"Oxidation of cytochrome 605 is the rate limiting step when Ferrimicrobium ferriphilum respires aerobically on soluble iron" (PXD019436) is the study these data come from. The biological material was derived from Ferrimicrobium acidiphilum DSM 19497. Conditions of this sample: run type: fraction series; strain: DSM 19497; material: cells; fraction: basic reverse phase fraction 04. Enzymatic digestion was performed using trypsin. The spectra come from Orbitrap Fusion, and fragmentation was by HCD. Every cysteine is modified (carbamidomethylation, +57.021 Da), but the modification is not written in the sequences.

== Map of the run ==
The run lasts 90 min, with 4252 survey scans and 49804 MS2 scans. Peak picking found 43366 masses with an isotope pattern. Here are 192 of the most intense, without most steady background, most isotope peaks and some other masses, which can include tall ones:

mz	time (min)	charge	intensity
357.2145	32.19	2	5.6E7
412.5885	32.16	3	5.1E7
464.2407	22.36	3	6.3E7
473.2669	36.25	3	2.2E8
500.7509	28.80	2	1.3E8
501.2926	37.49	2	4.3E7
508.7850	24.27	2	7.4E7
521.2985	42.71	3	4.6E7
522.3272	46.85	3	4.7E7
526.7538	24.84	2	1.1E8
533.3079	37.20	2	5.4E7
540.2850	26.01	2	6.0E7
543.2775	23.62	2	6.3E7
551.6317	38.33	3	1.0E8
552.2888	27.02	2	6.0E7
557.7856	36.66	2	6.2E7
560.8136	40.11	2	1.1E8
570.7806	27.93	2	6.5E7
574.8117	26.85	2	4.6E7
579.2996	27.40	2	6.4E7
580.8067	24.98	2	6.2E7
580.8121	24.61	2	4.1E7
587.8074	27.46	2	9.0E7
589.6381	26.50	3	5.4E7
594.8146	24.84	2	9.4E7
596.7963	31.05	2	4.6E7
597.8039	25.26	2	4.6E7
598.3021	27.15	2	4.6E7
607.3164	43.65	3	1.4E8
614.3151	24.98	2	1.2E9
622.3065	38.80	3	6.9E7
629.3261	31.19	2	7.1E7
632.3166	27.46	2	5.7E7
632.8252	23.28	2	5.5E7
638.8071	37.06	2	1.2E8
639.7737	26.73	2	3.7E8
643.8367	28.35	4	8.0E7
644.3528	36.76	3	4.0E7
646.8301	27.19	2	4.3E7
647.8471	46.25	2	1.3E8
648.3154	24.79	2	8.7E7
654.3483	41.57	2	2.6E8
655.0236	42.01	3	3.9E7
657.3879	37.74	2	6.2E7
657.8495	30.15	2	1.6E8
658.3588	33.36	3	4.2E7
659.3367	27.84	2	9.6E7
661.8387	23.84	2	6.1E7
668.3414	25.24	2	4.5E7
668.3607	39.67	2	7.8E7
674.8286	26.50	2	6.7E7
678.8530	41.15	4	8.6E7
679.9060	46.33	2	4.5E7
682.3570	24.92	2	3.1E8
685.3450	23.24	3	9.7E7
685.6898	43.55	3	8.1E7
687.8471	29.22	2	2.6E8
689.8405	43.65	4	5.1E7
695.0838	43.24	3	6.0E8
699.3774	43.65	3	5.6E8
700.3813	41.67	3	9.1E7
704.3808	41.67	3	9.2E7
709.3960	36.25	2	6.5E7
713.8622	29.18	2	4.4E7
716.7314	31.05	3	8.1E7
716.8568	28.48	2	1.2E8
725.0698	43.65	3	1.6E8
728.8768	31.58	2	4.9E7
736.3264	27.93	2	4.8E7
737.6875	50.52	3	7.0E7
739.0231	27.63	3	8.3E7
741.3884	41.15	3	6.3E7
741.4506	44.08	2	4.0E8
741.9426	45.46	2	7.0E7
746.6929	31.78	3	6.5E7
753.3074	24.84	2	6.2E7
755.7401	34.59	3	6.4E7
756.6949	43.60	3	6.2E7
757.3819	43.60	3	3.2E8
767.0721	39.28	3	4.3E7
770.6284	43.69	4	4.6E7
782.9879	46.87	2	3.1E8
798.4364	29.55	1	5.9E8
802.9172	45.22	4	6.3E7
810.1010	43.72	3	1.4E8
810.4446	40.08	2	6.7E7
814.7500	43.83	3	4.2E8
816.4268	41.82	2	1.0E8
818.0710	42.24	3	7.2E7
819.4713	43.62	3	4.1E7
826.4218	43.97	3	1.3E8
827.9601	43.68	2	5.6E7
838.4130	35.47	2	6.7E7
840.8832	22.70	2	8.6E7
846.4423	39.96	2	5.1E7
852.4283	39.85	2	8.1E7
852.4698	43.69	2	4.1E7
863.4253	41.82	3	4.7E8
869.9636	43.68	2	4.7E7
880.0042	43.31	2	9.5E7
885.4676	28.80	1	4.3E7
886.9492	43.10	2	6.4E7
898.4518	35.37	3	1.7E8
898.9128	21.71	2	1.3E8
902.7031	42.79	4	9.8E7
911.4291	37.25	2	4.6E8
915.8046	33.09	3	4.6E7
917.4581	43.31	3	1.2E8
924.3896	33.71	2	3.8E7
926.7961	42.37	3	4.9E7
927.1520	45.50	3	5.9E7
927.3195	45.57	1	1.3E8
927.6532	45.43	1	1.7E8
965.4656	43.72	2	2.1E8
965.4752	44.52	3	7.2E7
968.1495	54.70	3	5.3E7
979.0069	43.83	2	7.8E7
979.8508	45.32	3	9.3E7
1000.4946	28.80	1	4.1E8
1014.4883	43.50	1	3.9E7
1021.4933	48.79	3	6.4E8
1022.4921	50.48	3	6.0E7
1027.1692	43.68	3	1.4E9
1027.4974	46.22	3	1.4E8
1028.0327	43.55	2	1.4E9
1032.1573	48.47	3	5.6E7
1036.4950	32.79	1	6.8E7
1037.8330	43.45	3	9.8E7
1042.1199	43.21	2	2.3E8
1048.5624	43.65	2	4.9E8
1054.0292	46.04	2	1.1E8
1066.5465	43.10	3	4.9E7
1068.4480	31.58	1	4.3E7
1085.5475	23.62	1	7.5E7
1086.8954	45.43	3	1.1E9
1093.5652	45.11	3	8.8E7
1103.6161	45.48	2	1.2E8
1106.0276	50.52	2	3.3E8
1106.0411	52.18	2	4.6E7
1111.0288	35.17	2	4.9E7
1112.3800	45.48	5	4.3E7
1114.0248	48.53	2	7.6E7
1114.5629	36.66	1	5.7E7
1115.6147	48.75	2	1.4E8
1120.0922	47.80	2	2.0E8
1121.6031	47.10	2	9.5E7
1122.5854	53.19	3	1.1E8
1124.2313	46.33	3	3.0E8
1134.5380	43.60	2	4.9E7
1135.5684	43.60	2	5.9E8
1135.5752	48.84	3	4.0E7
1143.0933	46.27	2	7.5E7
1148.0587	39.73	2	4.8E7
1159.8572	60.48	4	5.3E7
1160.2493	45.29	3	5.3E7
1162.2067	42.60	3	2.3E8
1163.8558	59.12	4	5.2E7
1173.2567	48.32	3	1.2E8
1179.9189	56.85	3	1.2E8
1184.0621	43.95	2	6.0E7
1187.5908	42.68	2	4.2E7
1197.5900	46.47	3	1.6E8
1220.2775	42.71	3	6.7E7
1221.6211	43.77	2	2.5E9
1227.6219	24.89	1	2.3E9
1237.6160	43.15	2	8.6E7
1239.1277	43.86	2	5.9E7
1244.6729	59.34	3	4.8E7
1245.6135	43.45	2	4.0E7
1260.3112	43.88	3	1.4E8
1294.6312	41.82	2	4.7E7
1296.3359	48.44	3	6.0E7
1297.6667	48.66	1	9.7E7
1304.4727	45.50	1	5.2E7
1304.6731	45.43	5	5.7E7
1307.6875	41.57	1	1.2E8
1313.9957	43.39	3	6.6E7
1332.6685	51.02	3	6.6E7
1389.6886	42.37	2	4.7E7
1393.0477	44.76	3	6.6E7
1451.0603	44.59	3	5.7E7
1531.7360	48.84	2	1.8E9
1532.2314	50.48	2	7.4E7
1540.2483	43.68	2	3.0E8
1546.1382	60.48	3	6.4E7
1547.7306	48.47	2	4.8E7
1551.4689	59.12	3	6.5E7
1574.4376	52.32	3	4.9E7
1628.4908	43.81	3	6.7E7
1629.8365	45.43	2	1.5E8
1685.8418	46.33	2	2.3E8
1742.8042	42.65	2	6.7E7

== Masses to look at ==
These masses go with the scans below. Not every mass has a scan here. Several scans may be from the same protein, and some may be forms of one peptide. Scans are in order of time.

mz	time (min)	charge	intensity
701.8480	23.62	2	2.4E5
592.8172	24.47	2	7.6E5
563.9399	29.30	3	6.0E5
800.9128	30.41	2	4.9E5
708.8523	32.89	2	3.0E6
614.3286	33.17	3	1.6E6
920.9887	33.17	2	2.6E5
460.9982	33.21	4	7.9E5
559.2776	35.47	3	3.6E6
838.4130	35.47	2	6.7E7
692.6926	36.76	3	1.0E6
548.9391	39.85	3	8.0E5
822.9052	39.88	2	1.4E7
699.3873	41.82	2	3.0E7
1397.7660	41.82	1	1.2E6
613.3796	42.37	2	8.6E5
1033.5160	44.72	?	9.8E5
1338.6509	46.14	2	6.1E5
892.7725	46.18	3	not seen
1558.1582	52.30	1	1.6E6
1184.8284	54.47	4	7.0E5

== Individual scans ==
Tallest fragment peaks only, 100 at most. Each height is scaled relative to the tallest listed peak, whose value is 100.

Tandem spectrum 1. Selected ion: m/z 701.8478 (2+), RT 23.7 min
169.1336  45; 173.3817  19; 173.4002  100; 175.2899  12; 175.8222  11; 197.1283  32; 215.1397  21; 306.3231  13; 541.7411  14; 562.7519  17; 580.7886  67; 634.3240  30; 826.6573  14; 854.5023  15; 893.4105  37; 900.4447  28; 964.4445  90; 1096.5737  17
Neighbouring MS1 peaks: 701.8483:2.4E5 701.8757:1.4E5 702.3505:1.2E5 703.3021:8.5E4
Call: EIPVASGDPM(ox)AATK - 85% or another sequence or form - 15%
Ion assignments: 169.1336 = PV-28 internal, 197.1283 = PV internal, 215.1397 = a2, 580.7886 = y12^2, 634.3240 = y6, 893.4105 = y9, 900.4447 = y10-64, 964.4445 = y10

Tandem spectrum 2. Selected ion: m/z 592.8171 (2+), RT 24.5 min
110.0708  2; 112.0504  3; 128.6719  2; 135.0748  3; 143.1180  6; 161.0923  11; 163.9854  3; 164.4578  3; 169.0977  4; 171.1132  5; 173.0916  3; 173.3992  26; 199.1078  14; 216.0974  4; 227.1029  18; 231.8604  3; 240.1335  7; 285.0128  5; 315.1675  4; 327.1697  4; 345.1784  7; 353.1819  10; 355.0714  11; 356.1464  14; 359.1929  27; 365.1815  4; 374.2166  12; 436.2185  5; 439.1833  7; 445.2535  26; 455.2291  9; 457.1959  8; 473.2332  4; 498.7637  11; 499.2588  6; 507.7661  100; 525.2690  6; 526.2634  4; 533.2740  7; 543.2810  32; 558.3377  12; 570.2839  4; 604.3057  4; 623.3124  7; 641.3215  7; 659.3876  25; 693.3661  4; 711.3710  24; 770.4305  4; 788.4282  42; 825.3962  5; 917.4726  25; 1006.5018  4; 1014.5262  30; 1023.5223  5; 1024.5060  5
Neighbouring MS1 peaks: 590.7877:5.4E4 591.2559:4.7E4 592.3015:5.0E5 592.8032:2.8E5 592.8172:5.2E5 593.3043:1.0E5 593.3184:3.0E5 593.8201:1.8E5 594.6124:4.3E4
Call: VAPEETIAGAAR - 99%
Ion assignments: 143.1180 = a2, 169.0977 = AP internal, 171.1132 = b2, 199.1078 = PE-28 internal, 227.1029 = PE internal, 356.1464 = PEE internal, 374.2166 = y4, 445.2535 = y5, 457.1959 = PEET internal, 498.7637 = y10-18^2, 507.7661 = y10^2, 543.2810 = y11^2, 558.3377 = y6, 659.3876 = y7, 788.4282 = y8, 917.4726 = y9, 1014.5262 = y10

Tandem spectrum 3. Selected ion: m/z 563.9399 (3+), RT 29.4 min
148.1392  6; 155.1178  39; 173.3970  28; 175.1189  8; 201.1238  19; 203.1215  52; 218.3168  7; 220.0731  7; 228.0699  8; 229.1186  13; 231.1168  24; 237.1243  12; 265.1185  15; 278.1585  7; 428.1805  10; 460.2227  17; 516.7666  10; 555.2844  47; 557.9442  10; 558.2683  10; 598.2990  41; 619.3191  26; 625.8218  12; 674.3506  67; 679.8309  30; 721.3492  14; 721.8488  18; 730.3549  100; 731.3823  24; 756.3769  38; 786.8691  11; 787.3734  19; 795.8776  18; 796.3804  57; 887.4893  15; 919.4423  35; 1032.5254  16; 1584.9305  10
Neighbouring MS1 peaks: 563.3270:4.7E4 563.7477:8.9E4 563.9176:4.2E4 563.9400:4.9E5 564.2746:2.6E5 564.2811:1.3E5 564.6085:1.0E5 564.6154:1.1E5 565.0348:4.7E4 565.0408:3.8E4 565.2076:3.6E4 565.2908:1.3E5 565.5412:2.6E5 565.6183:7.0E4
Call: VMTYYLYHTTNAGR - 99%
Ion assignments: 175.1189 = y1, 203.1215 = a2, 231.1168 = b2, 237.1243 = TY-28 internal, 265.1185 = TY internal, 428.1805 = TYY internal, 460.2227 = y8^2, 516.7666 = y9^2, 557.9442 = p-18^3, 558.2683 = p-17^3, 598.2990 = y10^2, 619.3191 = y6, 679.8309 = y11^2, 721.3492 = y12-18^2, 721.8488 = y12-18^2 13C, 730.3549 = y12^2, 756.3769 = y7, 786.8691 = y13-18^2, 787.3734 = y13-18^2 13C, 795.8776 = y13^2, 919.4423 = y8, 1032.5254 = y9

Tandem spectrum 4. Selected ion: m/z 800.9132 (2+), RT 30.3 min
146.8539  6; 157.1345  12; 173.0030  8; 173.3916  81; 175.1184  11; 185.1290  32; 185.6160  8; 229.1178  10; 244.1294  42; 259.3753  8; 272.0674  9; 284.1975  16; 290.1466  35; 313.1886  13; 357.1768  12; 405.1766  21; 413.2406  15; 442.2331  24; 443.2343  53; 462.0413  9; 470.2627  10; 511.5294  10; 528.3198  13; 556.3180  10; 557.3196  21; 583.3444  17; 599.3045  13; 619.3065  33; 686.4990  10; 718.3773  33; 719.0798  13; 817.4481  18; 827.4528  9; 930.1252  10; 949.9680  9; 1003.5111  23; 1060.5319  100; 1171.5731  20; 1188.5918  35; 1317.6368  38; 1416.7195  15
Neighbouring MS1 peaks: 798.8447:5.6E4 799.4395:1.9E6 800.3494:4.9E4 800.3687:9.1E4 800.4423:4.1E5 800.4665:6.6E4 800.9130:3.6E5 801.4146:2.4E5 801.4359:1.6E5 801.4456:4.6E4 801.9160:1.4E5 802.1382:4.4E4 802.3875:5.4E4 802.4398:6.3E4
Call: AIVEQGGEVVTLN(deam)DR - 99%
Ion assignments: 157.1345 = a2, 175.1184 = y1, 185.1290 = b2, 229.1178 = VE internal, 284.1975 = b3, 290.1466 = y2, 357.1768 = VEQ internal, 405.1766 = y3, 413.2406 = b4, 470.2627 = IVEQ internal, 619.3065 = y5, 718.3773 = y6, 817.4481 = y7, 1003.5111 = y9, 1060.5319 = y10, 1171.5731 = y11-17, 1188.5918 = y11, 1317.6368 = y12, 1416.7195 = y13

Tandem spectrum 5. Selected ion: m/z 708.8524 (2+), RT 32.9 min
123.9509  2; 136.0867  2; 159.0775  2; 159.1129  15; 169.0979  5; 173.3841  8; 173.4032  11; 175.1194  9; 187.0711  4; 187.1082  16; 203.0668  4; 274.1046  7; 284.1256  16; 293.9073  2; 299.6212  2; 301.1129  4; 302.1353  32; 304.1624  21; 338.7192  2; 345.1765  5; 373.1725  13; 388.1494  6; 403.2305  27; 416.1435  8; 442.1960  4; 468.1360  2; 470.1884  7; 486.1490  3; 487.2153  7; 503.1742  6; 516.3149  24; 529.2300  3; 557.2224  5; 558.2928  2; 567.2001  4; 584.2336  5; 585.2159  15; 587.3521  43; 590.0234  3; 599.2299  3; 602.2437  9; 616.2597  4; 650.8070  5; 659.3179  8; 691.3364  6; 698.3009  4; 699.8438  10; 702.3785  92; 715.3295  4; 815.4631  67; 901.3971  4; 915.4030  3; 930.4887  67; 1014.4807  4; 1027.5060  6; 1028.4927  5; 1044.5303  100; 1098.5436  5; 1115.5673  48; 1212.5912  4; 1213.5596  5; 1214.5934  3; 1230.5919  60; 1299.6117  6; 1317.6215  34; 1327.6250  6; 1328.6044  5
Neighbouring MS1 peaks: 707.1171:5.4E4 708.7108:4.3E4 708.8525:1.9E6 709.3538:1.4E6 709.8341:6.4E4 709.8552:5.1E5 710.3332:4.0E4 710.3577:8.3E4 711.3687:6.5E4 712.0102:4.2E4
Call: VSDANDLDALVER - 99%
Ion assignments: 159.0775 = DA-28 internal, 159.1129 = a2, 169.0979 = b2-18, 175.1194 = y1, 187.0711 = DA internal, 187.1082 = b2, 203.0668 = SD internal, 274.1046 = SDA internal, 284.1256 = b3-18, 301.1129 = DAN internal, 302.1353 = b3, 304.1624 = y2, 345.1765 = a4, 373.1725 = b4, 388.1494 = SDAN internal, 403.2305 = y3, 416.1435 = DAND internal, 470.1884 = b5-17, 487.2153 = b5, 516.3149 = y4, 558.2928 = y10^2, 584.2336 = b6-18, 585.2159 = b6-17, 587.3521 = y5, 602.2437 = b6, 650.8070 = y12-17^2, 659.3179 = y12^2, 698.3009 = b7-17, 699.8438 = p-18^2, 702.3785 = y6, 715.3295 = b7, 815.4631 = y7, 901.3971 = b9, 930.4887 = y8, 1014.4807 = b10, 1027.5060 = y9-17, 1044.5303 = y9, 1098.5436 = y10-17, 1115.5673 = y10, 1212.5912 = y11-18, 1230.5919 = y11, 1299.6117 = y12-18, 1317.6215 = y12

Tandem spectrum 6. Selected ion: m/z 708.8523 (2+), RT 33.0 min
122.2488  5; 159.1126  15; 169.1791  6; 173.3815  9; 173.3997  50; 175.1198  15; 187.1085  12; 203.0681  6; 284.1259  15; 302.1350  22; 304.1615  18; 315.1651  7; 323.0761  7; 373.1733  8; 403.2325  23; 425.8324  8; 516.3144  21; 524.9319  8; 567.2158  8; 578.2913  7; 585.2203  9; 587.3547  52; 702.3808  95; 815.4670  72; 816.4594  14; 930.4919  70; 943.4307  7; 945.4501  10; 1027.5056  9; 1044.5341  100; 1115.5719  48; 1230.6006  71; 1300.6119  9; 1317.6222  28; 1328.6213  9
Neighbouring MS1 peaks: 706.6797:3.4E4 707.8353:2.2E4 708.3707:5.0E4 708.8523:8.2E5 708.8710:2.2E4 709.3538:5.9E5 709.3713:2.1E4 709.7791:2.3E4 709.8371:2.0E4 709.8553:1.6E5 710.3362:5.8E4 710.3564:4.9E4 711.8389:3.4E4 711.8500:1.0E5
Same precursor as scan 5 and at about the same time. The peaks in common include that scan's y5, y6, y7, y8, y9, y10, y11 and y12.
Call: VSDANDLDALVER - 99%
Ion assignments: 159.1126 = a2, 175.1198 = y1, 187.1085 = b2, 203.0681 = SD internal, 284.1259 = b3-18, 302.1350 = b3, 304.1615 = y2, 373.1733 = b4, 403.2325 = y3, 516.3144 = y4, 585.2203 = b6-17, 587.3547 = y5, 702.3808 = y6, 815.4670 = y7, 930.4919 = y8, 1027.5056 = y9-17, 1044.5341 = y9, 1115.5719 = y10, 1230.6006 = y11, 1300.6119 = y12-17, 1317.6222 = y12

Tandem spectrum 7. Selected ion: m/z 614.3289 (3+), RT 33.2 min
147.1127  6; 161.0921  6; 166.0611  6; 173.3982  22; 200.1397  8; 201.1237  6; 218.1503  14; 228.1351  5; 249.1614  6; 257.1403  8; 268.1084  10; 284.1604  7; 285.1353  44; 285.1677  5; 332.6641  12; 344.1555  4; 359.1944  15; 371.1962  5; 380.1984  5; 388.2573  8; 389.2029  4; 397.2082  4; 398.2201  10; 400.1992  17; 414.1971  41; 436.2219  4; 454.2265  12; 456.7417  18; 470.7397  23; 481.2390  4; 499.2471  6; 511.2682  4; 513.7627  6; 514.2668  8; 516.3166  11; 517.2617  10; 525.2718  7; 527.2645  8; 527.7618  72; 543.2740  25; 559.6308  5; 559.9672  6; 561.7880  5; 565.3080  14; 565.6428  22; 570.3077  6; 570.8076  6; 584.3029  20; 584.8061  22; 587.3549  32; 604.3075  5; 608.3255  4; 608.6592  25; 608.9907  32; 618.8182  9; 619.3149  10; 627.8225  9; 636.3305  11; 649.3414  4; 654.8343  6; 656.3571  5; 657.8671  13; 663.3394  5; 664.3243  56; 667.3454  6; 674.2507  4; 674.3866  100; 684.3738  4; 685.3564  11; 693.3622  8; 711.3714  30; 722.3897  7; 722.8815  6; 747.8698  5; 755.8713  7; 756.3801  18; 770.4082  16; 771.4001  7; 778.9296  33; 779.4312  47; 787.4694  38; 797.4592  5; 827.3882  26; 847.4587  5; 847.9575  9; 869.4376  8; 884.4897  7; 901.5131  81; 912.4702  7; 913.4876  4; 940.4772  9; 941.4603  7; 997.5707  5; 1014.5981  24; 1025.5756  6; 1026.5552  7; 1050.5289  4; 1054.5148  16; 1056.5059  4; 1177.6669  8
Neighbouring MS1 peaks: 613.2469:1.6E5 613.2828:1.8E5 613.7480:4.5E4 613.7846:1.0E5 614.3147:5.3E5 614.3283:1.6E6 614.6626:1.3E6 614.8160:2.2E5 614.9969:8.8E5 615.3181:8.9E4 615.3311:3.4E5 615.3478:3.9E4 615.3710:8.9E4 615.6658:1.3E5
Call: FHIEHYLNLSAQGIAK - 99%
Ion assignments: 147.1127 = y1, 200.1397 = y2-18, 201.1237 = y2-17, 218.1503 = y2, 228.1351 = LN internal, 257.1403 = a2, 285.1353 = b2, 332.6641 = b5^2, 344.1555 = SAQG internal, 388.2573 = y4, 398.2201 = b3, 414.1971 = b6^2, 470.7397 = b7^2, 516.3166 = y5, 527.2645 = b4, 527.7618 = b8^2, 565.3080 = y15^3, 565.6428 = y15^3 13C, 584.3029 = b9^2, 584.8061 = b9^2 13C, 587.3549 = y6, 608.3255 = p-18^3, 608.6592 = p-17^3, 608.9907 = p-17^3 13C, 618.8182 = b10-18^2, 619.3149 = b10-18^2 13C, 627.8225 = b10^2, 636.3305 = a5, 657.8671 = y12^2, 663.3394 = b11^2, 664.3243 = b5, 674.3866 = y7, 722.3897 = y13^2, 770.4082 = y14-17^2, 778.9296 = y14^2, 779.4312 = y14^2 13C, 787.4694 = y8, 827.3882 = b6, 847.4587 = y15^2, 847.9575 = y15^2 13C, 884.4897 = y9-17, 901.5131 = y9, 940.4772 = b7, 997.5707 = y10-17, 1014.5981 = y10, 1054.5148 = b8, 1177.6669 = y11

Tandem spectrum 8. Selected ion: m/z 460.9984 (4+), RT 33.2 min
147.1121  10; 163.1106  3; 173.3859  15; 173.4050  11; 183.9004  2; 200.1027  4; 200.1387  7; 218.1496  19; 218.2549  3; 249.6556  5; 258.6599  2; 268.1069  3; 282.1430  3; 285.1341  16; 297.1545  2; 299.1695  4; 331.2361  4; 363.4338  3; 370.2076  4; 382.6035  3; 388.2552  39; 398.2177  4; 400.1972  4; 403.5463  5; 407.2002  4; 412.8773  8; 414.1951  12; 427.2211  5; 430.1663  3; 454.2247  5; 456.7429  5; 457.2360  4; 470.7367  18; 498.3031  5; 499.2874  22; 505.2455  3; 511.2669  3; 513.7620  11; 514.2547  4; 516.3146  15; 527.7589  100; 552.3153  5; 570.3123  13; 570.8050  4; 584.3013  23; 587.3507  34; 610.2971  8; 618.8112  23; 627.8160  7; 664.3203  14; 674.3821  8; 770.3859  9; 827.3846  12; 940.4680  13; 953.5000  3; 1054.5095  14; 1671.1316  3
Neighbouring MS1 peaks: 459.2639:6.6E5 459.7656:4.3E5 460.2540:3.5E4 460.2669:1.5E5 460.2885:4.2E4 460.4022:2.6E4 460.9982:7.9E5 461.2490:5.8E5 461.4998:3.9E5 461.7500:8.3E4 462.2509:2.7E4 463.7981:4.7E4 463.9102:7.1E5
The same neutral mass as scan 7, at another charge and at about the same time. The peaks in common include that scan's b9^2, b10^2, y1, y2, y4, y5, y6 and y7.
Call: FHIEHYLNLSAQGIAK - 99%
Ion assignments: 147.1121 = y1, 200.1027 = AQ internal, 200.1387 = y2-18, 218.1496 = y2, 258.6599 = y5^2, 285.1341 = b2, 299.1695 = QGI internal, 331.2361 = y3, 370.2076 = AQGI internal, 388.2552 = y4, 398.2177 = b3, 414.1951 = b6^2, 456.7429 = p-17^4, 470.7367 = b7^2, 499.2874 = y5-17, 516.3146 = y5, 527.7589 = b8^2, 584.3013 = b9^2, 587.3507 = y6, 618.8112 = b10-18^2, 627.8160 = b10^2, 664.3203 = b5, 674.3821 = y7, 827.3846 = b6, 940.4680 = b7, 1054.5095 = b8

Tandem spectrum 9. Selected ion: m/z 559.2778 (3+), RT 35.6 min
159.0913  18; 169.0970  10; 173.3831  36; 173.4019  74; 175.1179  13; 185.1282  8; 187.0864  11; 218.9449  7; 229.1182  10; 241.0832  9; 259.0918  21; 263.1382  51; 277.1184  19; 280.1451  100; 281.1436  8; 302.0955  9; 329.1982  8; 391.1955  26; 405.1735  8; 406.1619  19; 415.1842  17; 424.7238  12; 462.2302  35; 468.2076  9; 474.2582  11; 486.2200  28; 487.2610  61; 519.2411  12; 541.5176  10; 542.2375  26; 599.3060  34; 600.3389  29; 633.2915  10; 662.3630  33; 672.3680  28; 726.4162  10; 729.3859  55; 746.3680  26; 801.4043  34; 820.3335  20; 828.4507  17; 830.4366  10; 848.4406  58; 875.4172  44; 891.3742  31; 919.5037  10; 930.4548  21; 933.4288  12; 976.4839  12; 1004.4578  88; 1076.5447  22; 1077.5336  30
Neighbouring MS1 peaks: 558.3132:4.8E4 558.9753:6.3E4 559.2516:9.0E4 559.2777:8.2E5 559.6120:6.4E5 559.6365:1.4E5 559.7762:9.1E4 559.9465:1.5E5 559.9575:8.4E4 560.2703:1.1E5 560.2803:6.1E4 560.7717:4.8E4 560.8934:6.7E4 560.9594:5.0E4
Call: IAN(deam)GEIFEQ(deam)IPASER - 95%
Ion assignments: 175.1179 = y1, 185.1282 = b2, 280.1451 = y5^2, 391.1955 = y3, 406.1619 = FEQ(deam) internal, 415.1842 = N(deam)GEI internal, 462.2302 = y4, 468.2076 = b5-18, 486.2200 = b5, 599.3060 = b6, 672.3680 = y6, 746.3680 = b7, 801.4043 = y7, 875.4172 = b8, 930.4548 = y8, 1004.4578 = b9, 1077.5336 = y9

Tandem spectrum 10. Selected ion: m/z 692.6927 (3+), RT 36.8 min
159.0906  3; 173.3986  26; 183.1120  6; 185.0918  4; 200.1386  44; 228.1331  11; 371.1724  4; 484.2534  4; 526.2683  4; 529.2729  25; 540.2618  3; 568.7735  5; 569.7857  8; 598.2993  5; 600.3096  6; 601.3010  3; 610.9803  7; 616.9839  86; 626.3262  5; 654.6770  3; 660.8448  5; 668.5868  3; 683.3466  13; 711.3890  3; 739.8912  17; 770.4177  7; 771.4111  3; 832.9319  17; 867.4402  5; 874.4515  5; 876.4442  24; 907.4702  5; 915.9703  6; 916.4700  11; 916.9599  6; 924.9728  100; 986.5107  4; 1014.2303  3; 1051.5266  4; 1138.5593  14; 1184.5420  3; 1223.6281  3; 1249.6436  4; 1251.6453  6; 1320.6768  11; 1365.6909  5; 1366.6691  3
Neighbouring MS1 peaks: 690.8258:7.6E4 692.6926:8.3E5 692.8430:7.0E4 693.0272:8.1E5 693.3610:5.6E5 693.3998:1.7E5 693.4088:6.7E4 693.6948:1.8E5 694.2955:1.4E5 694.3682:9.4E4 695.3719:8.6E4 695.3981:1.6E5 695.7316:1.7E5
Call: NLPSWLNISSGHGLAPGGNGK - 99%
Ion assignments: 159.0906 = immonium W, 185.0918 = PS internal, 200.1386 = a2, 228.1331 = b2, 371.1724 = PSW internal, 484.2534 = LPSW internal, 526.2683 = y12^2, 529.2729 = y6, 569.7857 = y13^2, 598.2993 = b5, 600.3096 = y7, 616.9839 = y19^3, 626.3262 = y14^2, 654.6770 = y20^3, 683.3466 = y15^2, 711.3890 = b6, 739.8912 = y16^2, 770.4177 = y9, 832.9319 = y17^2, 867.4402 = y18-18^2, 876.4442 = y18^2, 907.4702 = y10, 915.9703 = y19-18^2, 916.4700 = y19-18^2 13C, 924.9728 = y19^2, 1051.5266 = y12, 1138.5593 = y13, 1251.6453 = y14, 1365.6909 = y15

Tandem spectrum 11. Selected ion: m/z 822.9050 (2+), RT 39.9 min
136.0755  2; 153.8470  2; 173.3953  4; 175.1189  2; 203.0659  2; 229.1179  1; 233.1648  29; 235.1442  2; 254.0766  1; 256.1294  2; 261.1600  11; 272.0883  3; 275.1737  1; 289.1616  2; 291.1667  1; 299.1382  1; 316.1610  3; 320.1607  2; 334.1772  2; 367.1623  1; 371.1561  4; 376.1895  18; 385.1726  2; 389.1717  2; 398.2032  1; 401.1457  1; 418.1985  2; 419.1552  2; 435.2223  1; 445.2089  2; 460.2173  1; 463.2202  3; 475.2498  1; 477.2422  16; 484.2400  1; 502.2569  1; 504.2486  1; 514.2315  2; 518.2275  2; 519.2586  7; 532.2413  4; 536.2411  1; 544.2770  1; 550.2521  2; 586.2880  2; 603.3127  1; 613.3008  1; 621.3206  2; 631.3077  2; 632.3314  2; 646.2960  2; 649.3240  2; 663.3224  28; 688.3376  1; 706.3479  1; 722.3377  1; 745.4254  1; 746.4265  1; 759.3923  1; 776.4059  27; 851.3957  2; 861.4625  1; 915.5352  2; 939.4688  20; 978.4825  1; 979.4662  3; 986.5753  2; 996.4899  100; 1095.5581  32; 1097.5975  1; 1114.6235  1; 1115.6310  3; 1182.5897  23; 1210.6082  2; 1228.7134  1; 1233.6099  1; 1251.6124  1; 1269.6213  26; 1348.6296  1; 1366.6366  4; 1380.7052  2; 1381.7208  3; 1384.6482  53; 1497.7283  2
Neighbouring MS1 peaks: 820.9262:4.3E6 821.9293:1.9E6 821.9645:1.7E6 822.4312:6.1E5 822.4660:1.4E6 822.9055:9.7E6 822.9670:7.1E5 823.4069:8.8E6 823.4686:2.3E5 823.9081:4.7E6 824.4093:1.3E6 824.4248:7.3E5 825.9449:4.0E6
Call: FLDSSVGYLWTSNR - 99%
Ion assignments: 136.0755 = immonium Y, 175.1189 = y1, 203.0659 = DS internal, 229.1179 = LD internal, 233.1648 = a2, 261.1600 = b2, 289.1616 = y2, 320.1607 = VGY internal, 334.1772 = GYL internal, 376.1895 = b3, 435.2223 = a4, 445.2089 = b4-18, 460.2173 = y4-17, 463.2202 = b4, 477.2422 = y4, 532.2413 = b5-18, 550.2521 = b5, 621.3206 = a6, 631.3077 = b6-18, 646.2960 = y5-17, 649.3240 = b6, 663.3224 = y5, 688.3376 = b7-18, 706.3479 = b7, 776.4059 = y6, 851.3957 = b8-18, 939.4688 = y7, 978.4825 = y8-18, 979.4662 = y8-17, 996.4899 = y8, 1095.5581 = y9, 1182.5897 = y10, 1251.6124 = b11-18, 1269.6213 = b11, 1366.6366 = y12-18, 1384.6482 = y12, 1497.7283 = y13
Further peaks fit a co-eluting peptide: GISGTIQAGILLPMSGK [z=2] - 291.1667 = y3, 519.2586 = y5, 745.4254 = y7, 915.5352 = y9, 986.5753 = y10, 1114.6235 = y11

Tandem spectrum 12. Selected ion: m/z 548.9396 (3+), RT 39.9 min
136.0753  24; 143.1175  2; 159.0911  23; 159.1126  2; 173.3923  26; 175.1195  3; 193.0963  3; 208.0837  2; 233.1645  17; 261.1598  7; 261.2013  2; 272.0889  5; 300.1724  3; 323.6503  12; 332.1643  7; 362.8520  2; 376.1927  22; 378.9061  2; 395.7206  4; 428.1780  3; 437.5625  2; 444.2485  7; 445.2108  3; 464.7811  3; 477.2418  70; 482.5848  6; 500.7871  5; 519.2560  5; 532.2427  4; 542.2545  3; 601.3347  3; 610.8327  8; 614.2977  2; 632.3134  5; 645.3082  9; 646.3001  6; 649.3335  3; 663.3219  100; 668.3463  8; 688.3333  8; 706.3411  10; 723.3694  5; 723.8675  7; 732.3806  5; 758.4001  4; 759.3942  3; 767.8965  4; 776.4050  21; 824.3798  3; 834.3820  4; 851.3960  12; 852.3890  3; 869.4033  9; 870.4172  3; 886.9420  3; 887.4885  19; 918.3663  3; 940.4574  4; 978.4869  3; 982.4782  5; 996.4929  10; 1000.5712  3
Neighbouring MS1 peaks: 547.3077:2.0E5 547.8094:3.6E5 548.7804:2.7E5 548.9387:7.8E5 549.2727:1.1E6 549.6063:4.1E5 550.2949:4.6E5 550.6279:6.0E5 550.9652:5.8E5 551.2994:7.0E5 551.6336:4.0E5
Same neutral mass as scan 11, in a different charge state and at about the same time. Shared peaks include scan 11's b2, b7, y1, y4, y5, y6 and y8.
Call: FLDSSVGYLWTSNR - 99%
Ion assignments: 136.0753 = immonium Y, 159.0911 = immonium W, 175.1195 = y1, 233.1645 = a2, 261.1598 = b2, 300.1724 = LW internal, 323.6503 = y5-17^2, 332.1643 = y5^2, 445.2108 = b4-18, 477.2418 = y4, 532.2427 = b5-18, 645.3082 = y5-18, 646.3001 = y5-17, 663.3219 = y5, 688.3333 = b7-18, 706.3411 = b7, 758.4001 = y6-18, 776.4050 = y6, 851.3960 = b8-18, 869.4033 = b8, 978.4869 = y8-18, 996.4929 = y8

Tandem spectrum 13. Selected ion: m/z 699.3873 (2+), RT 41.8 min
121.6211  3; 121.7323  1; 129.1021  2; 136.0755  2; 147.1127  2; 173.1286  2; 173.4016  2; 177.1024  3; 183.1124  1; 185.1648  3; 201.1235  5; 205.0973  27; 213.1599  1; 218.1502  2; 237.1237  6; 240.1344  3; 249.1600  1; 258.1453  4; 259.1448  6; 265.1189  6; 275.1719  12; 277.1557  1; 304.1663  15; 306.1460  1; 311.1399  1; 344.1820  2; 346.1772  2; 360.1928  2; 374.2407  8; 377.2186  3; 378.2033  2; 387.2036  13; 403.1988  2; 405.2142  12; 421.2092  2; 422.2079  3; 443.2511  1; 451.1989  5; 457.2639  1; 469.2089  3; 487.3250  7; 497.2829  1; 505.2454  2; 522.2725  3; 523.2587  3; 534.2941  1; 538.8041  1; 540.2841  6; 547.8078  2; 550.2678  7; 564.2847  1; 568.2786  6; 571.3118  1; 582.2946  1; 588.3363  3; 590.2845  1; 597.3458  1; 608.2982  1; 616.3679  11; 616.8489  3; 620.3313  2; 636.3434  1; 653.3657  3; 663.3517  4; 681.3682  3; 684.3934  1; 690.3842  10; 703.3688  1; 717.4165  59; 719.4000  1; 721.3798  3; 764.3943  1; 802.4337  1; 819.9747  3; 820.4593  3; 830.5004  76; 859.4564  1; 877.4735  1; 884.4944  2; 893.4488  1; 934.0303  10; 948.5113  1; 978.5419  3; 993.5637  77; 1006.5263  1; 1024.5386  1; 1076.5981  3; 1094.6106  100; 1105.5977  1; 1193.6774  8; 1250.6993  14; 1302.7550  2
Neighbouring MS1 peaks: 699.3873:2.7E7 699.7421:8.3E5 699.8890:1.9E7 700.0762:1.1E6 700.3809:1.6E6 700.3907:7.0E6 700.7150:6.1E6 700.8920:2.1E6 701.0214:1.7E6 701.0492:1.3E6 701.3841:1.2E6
Call: FGVTYITELVGAK - 99%
Ion assignments: 129.1021 = y1-18, 136.0755 = immonium Y, 147.1127 = y1, 177.1024 = a2, 185.1648 = LV-28 internal, 201.1235 = y2-17, 205.0973 = b2, 213.1599 = LV internal, 218.1502 = y2, 237.1237 = TY-28 internal, 249.1600 = YI-28 internal, 258.1453 = y3-17, 265.1189 = TY internal, 275.1719 = y3, 277.1557 = YI internal, 304.1663 = b3, 344.1820 = ITE internal, 360.1928 = TYI-18 internal, 374.2407 = y4, 377.2186 = a4, 378.2033 = TYI internal, 387.2036 = b4-18, 405.2142 = b4, 421.2092 = GVTY internal, 443.2511 = TELV internal, 457.2639 = ITEL internal, 487.3250 = y5, 497.2829 = y9^2, 538.8041 = y10-18^2, 540.2841 = a5, 547.8078 = y10^2, 550.2678 = b5-18, 568.2786 = b5, 588.3363 = y11-18^2, 597.3458 = y11^2, 616.3679 = y6, 616.8489 = y12-18^2, 653.3657 = a6, 663.3517 = b6-18, 681.3682 = b6, 690.3842 = p-18^2, 717.4165 = y7, 764.3943 = b7-18, 830.5004 = y8, 893.4488 = b8-18, 993.5637 = y9, 1006.5263 = b9-18, 1024.5386 = b9, 1076.5981 = y10-18, 1094.6106 = y10, 1105.5977 = b10-18, 1193.6774 = y11, 1250.6993 = y12

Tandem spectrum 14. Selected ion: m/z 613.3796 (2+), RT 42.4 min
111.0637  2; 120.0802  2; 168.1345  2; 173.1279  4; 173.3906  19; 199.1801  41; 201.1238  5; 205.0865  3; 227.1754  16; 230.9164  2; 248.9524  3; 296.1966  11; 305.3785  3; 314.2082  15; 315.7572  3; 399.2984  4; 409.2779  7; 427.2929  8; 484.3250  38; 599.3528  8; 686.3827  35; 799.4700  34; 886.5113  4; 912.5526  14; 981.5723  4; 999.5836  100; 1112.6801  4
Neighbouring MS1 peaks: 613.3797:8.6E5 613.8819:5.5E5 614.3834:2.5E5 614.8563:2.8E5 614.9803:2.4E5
Call: IISLLSDPVRL - 99%
Ion assignments: 173.1279 = IS-28 internal, 199.1801 = a2, 201.1238 = IS internal, 227.1754 = b2, 296.1966 = b3-18, 314.2082 = b3, 399.2984 = a4, 409.2779 = b4-18, 427.2929 = b4, 484.3250 = y4, 599.3528 = y5, 686.3827 = y6, 799.4700 = y7, 912.5526 = y8, 981.5723 = y9-18, 999.5836 = y9, 1112.6801 = y10

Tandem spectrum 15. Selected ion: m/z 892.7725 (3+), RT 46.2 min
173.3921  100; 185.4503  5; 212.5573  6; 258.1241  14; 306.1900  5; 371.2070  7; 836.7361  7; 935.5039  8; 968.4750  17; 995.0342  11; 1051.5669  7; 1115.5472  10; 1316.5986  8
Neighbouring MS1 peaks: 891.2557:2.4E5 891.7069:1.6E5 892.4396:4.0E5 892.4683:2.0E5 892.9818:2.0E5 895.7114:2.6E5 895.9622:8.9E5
Call: AWIADGSYPLLATSNFGASFDVASSK with an M+1 precursor - 60% or another sequence or form - 40%
Ion assignments: 258.1241 = b2, 371.2070 = b3, 968.4750 = y10, 1115.5472 = y11, 1316.5986 = y13

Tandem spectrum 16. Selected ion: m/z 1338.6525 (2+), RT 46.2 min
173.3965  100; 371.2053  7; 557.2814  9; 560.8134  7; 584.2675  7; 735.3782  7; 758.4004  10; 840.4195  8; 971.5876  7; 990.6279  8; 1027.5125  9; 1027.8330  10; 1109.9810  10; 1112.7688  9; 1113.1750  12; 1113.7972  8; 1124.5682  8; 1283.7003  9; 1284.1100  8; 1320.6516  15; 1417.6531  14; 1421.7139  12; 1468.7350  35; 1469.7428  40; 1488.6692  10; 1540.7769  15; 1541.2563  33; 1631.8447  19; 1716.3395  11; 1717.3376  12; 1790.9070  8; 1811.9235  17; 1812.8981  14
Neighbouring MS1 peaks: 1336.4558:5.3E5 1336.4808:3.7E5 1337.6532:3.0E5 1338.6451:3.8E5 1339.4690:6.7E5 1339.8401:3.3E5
Call: AWIADGSYPLLATSNFGASFDVASSK with an M+1 precursor - 60% or another sequence or form - 40%
Ion assignments: 371.2053 = b3, 557.2814 = b5, 735.3782 = y7-18, 840.4195 = y8, 1417.6531 = y14, 1488.6692 = y15, 1811.9235 = y18

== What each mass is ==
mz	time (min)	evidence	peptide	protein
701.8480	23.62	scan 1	EIPVASGDPM(ox)AATK	Ycf48-like protein (A0A0D8FQT2)
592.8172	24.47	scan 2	VAPEETIAGAAR	menD
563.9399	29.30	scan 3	VMTYYLYHTTNAGR	Ycf48-like protein (A0A0D8FQT2)
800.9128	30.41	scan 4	AIVEQGGEVVTLN(deam)DR	menD
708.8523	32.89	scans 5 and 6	VSDANDLDALVER	menD
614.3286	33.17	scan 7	FHIEHYLNLSAQGIAK	tqsA
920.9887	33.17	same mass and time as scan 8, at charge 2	FHIEHYLNLSAQGIAK	tqsA
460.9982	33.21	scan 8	FHIEHYLNLSAQGIAK	tqsA
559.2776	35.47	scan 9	IAN(deam)GEIFEQ(deam)IPASER	Lipoprotein LprG (A0A0D8FUR9)
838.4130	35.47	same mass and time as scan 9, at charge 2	IAN(deam)GEIFEQ(deam)IPASER	Lipoprotein LprG (A0A0D8FUR9)
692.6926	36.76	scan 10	NLPSWLNISSGHGLAPGGNGK	Ycf48-like protein (A0A0D8FQT2)
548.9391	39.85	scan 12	FLDSSVGYLWTSNR	Ycf48-like protein (A0A0D8FQT2)
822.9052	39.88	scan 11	FLDSSVGYLWTSNR	Ycf48-like protein (A0A0D8FQT2)
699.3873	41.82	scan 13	FGVTYITELVGAK	Ycf48-like protein (A0A0D8FQT2)
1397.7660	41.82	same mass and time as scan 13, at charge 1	FGVTYITELVGAK	Ycf48-like protein (A0A0D8FQT2)
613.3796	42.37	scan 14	IISLLSDPVRL	pdhC2
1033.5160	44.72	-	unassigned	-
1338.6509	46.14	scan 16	AWIADGSYPLLATSNFGASFDVASSK with an M+1 precursor (uncertain)	Ycf48-like protein (A0A0D8FQT2), if the peptide is right
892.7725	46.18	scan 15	AWIADGSYPLLATSNFGASFDVASSK with an M+1 precursor (uncertain)	Ycf48-like protein (A0A0D8FQT2), if the peptide is right
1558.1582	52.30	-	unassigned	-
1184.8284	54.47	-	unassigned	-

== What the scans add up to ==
- Scans 1, 3, 10, 11, 12 and 13: 5 peptides of Ycf48-like protein (hcf1364, A0A0D8FQT2). These scans cover residues 83-95, 387-400, 517-530, 550-563 and 578-598 of its 625 residues. Scans 15 and 16 may belong here too.
- Scans 2, 4, 5 and 6: 3 peptides of 2-succinyl-5-enolpyruvyl-6-hydroxy-3-cyclohexene-1-carboxylate synthase (menD, A0A0D8FS97). These scans cover residues 245-256, 316-330 and 540-552 of its 592 residues.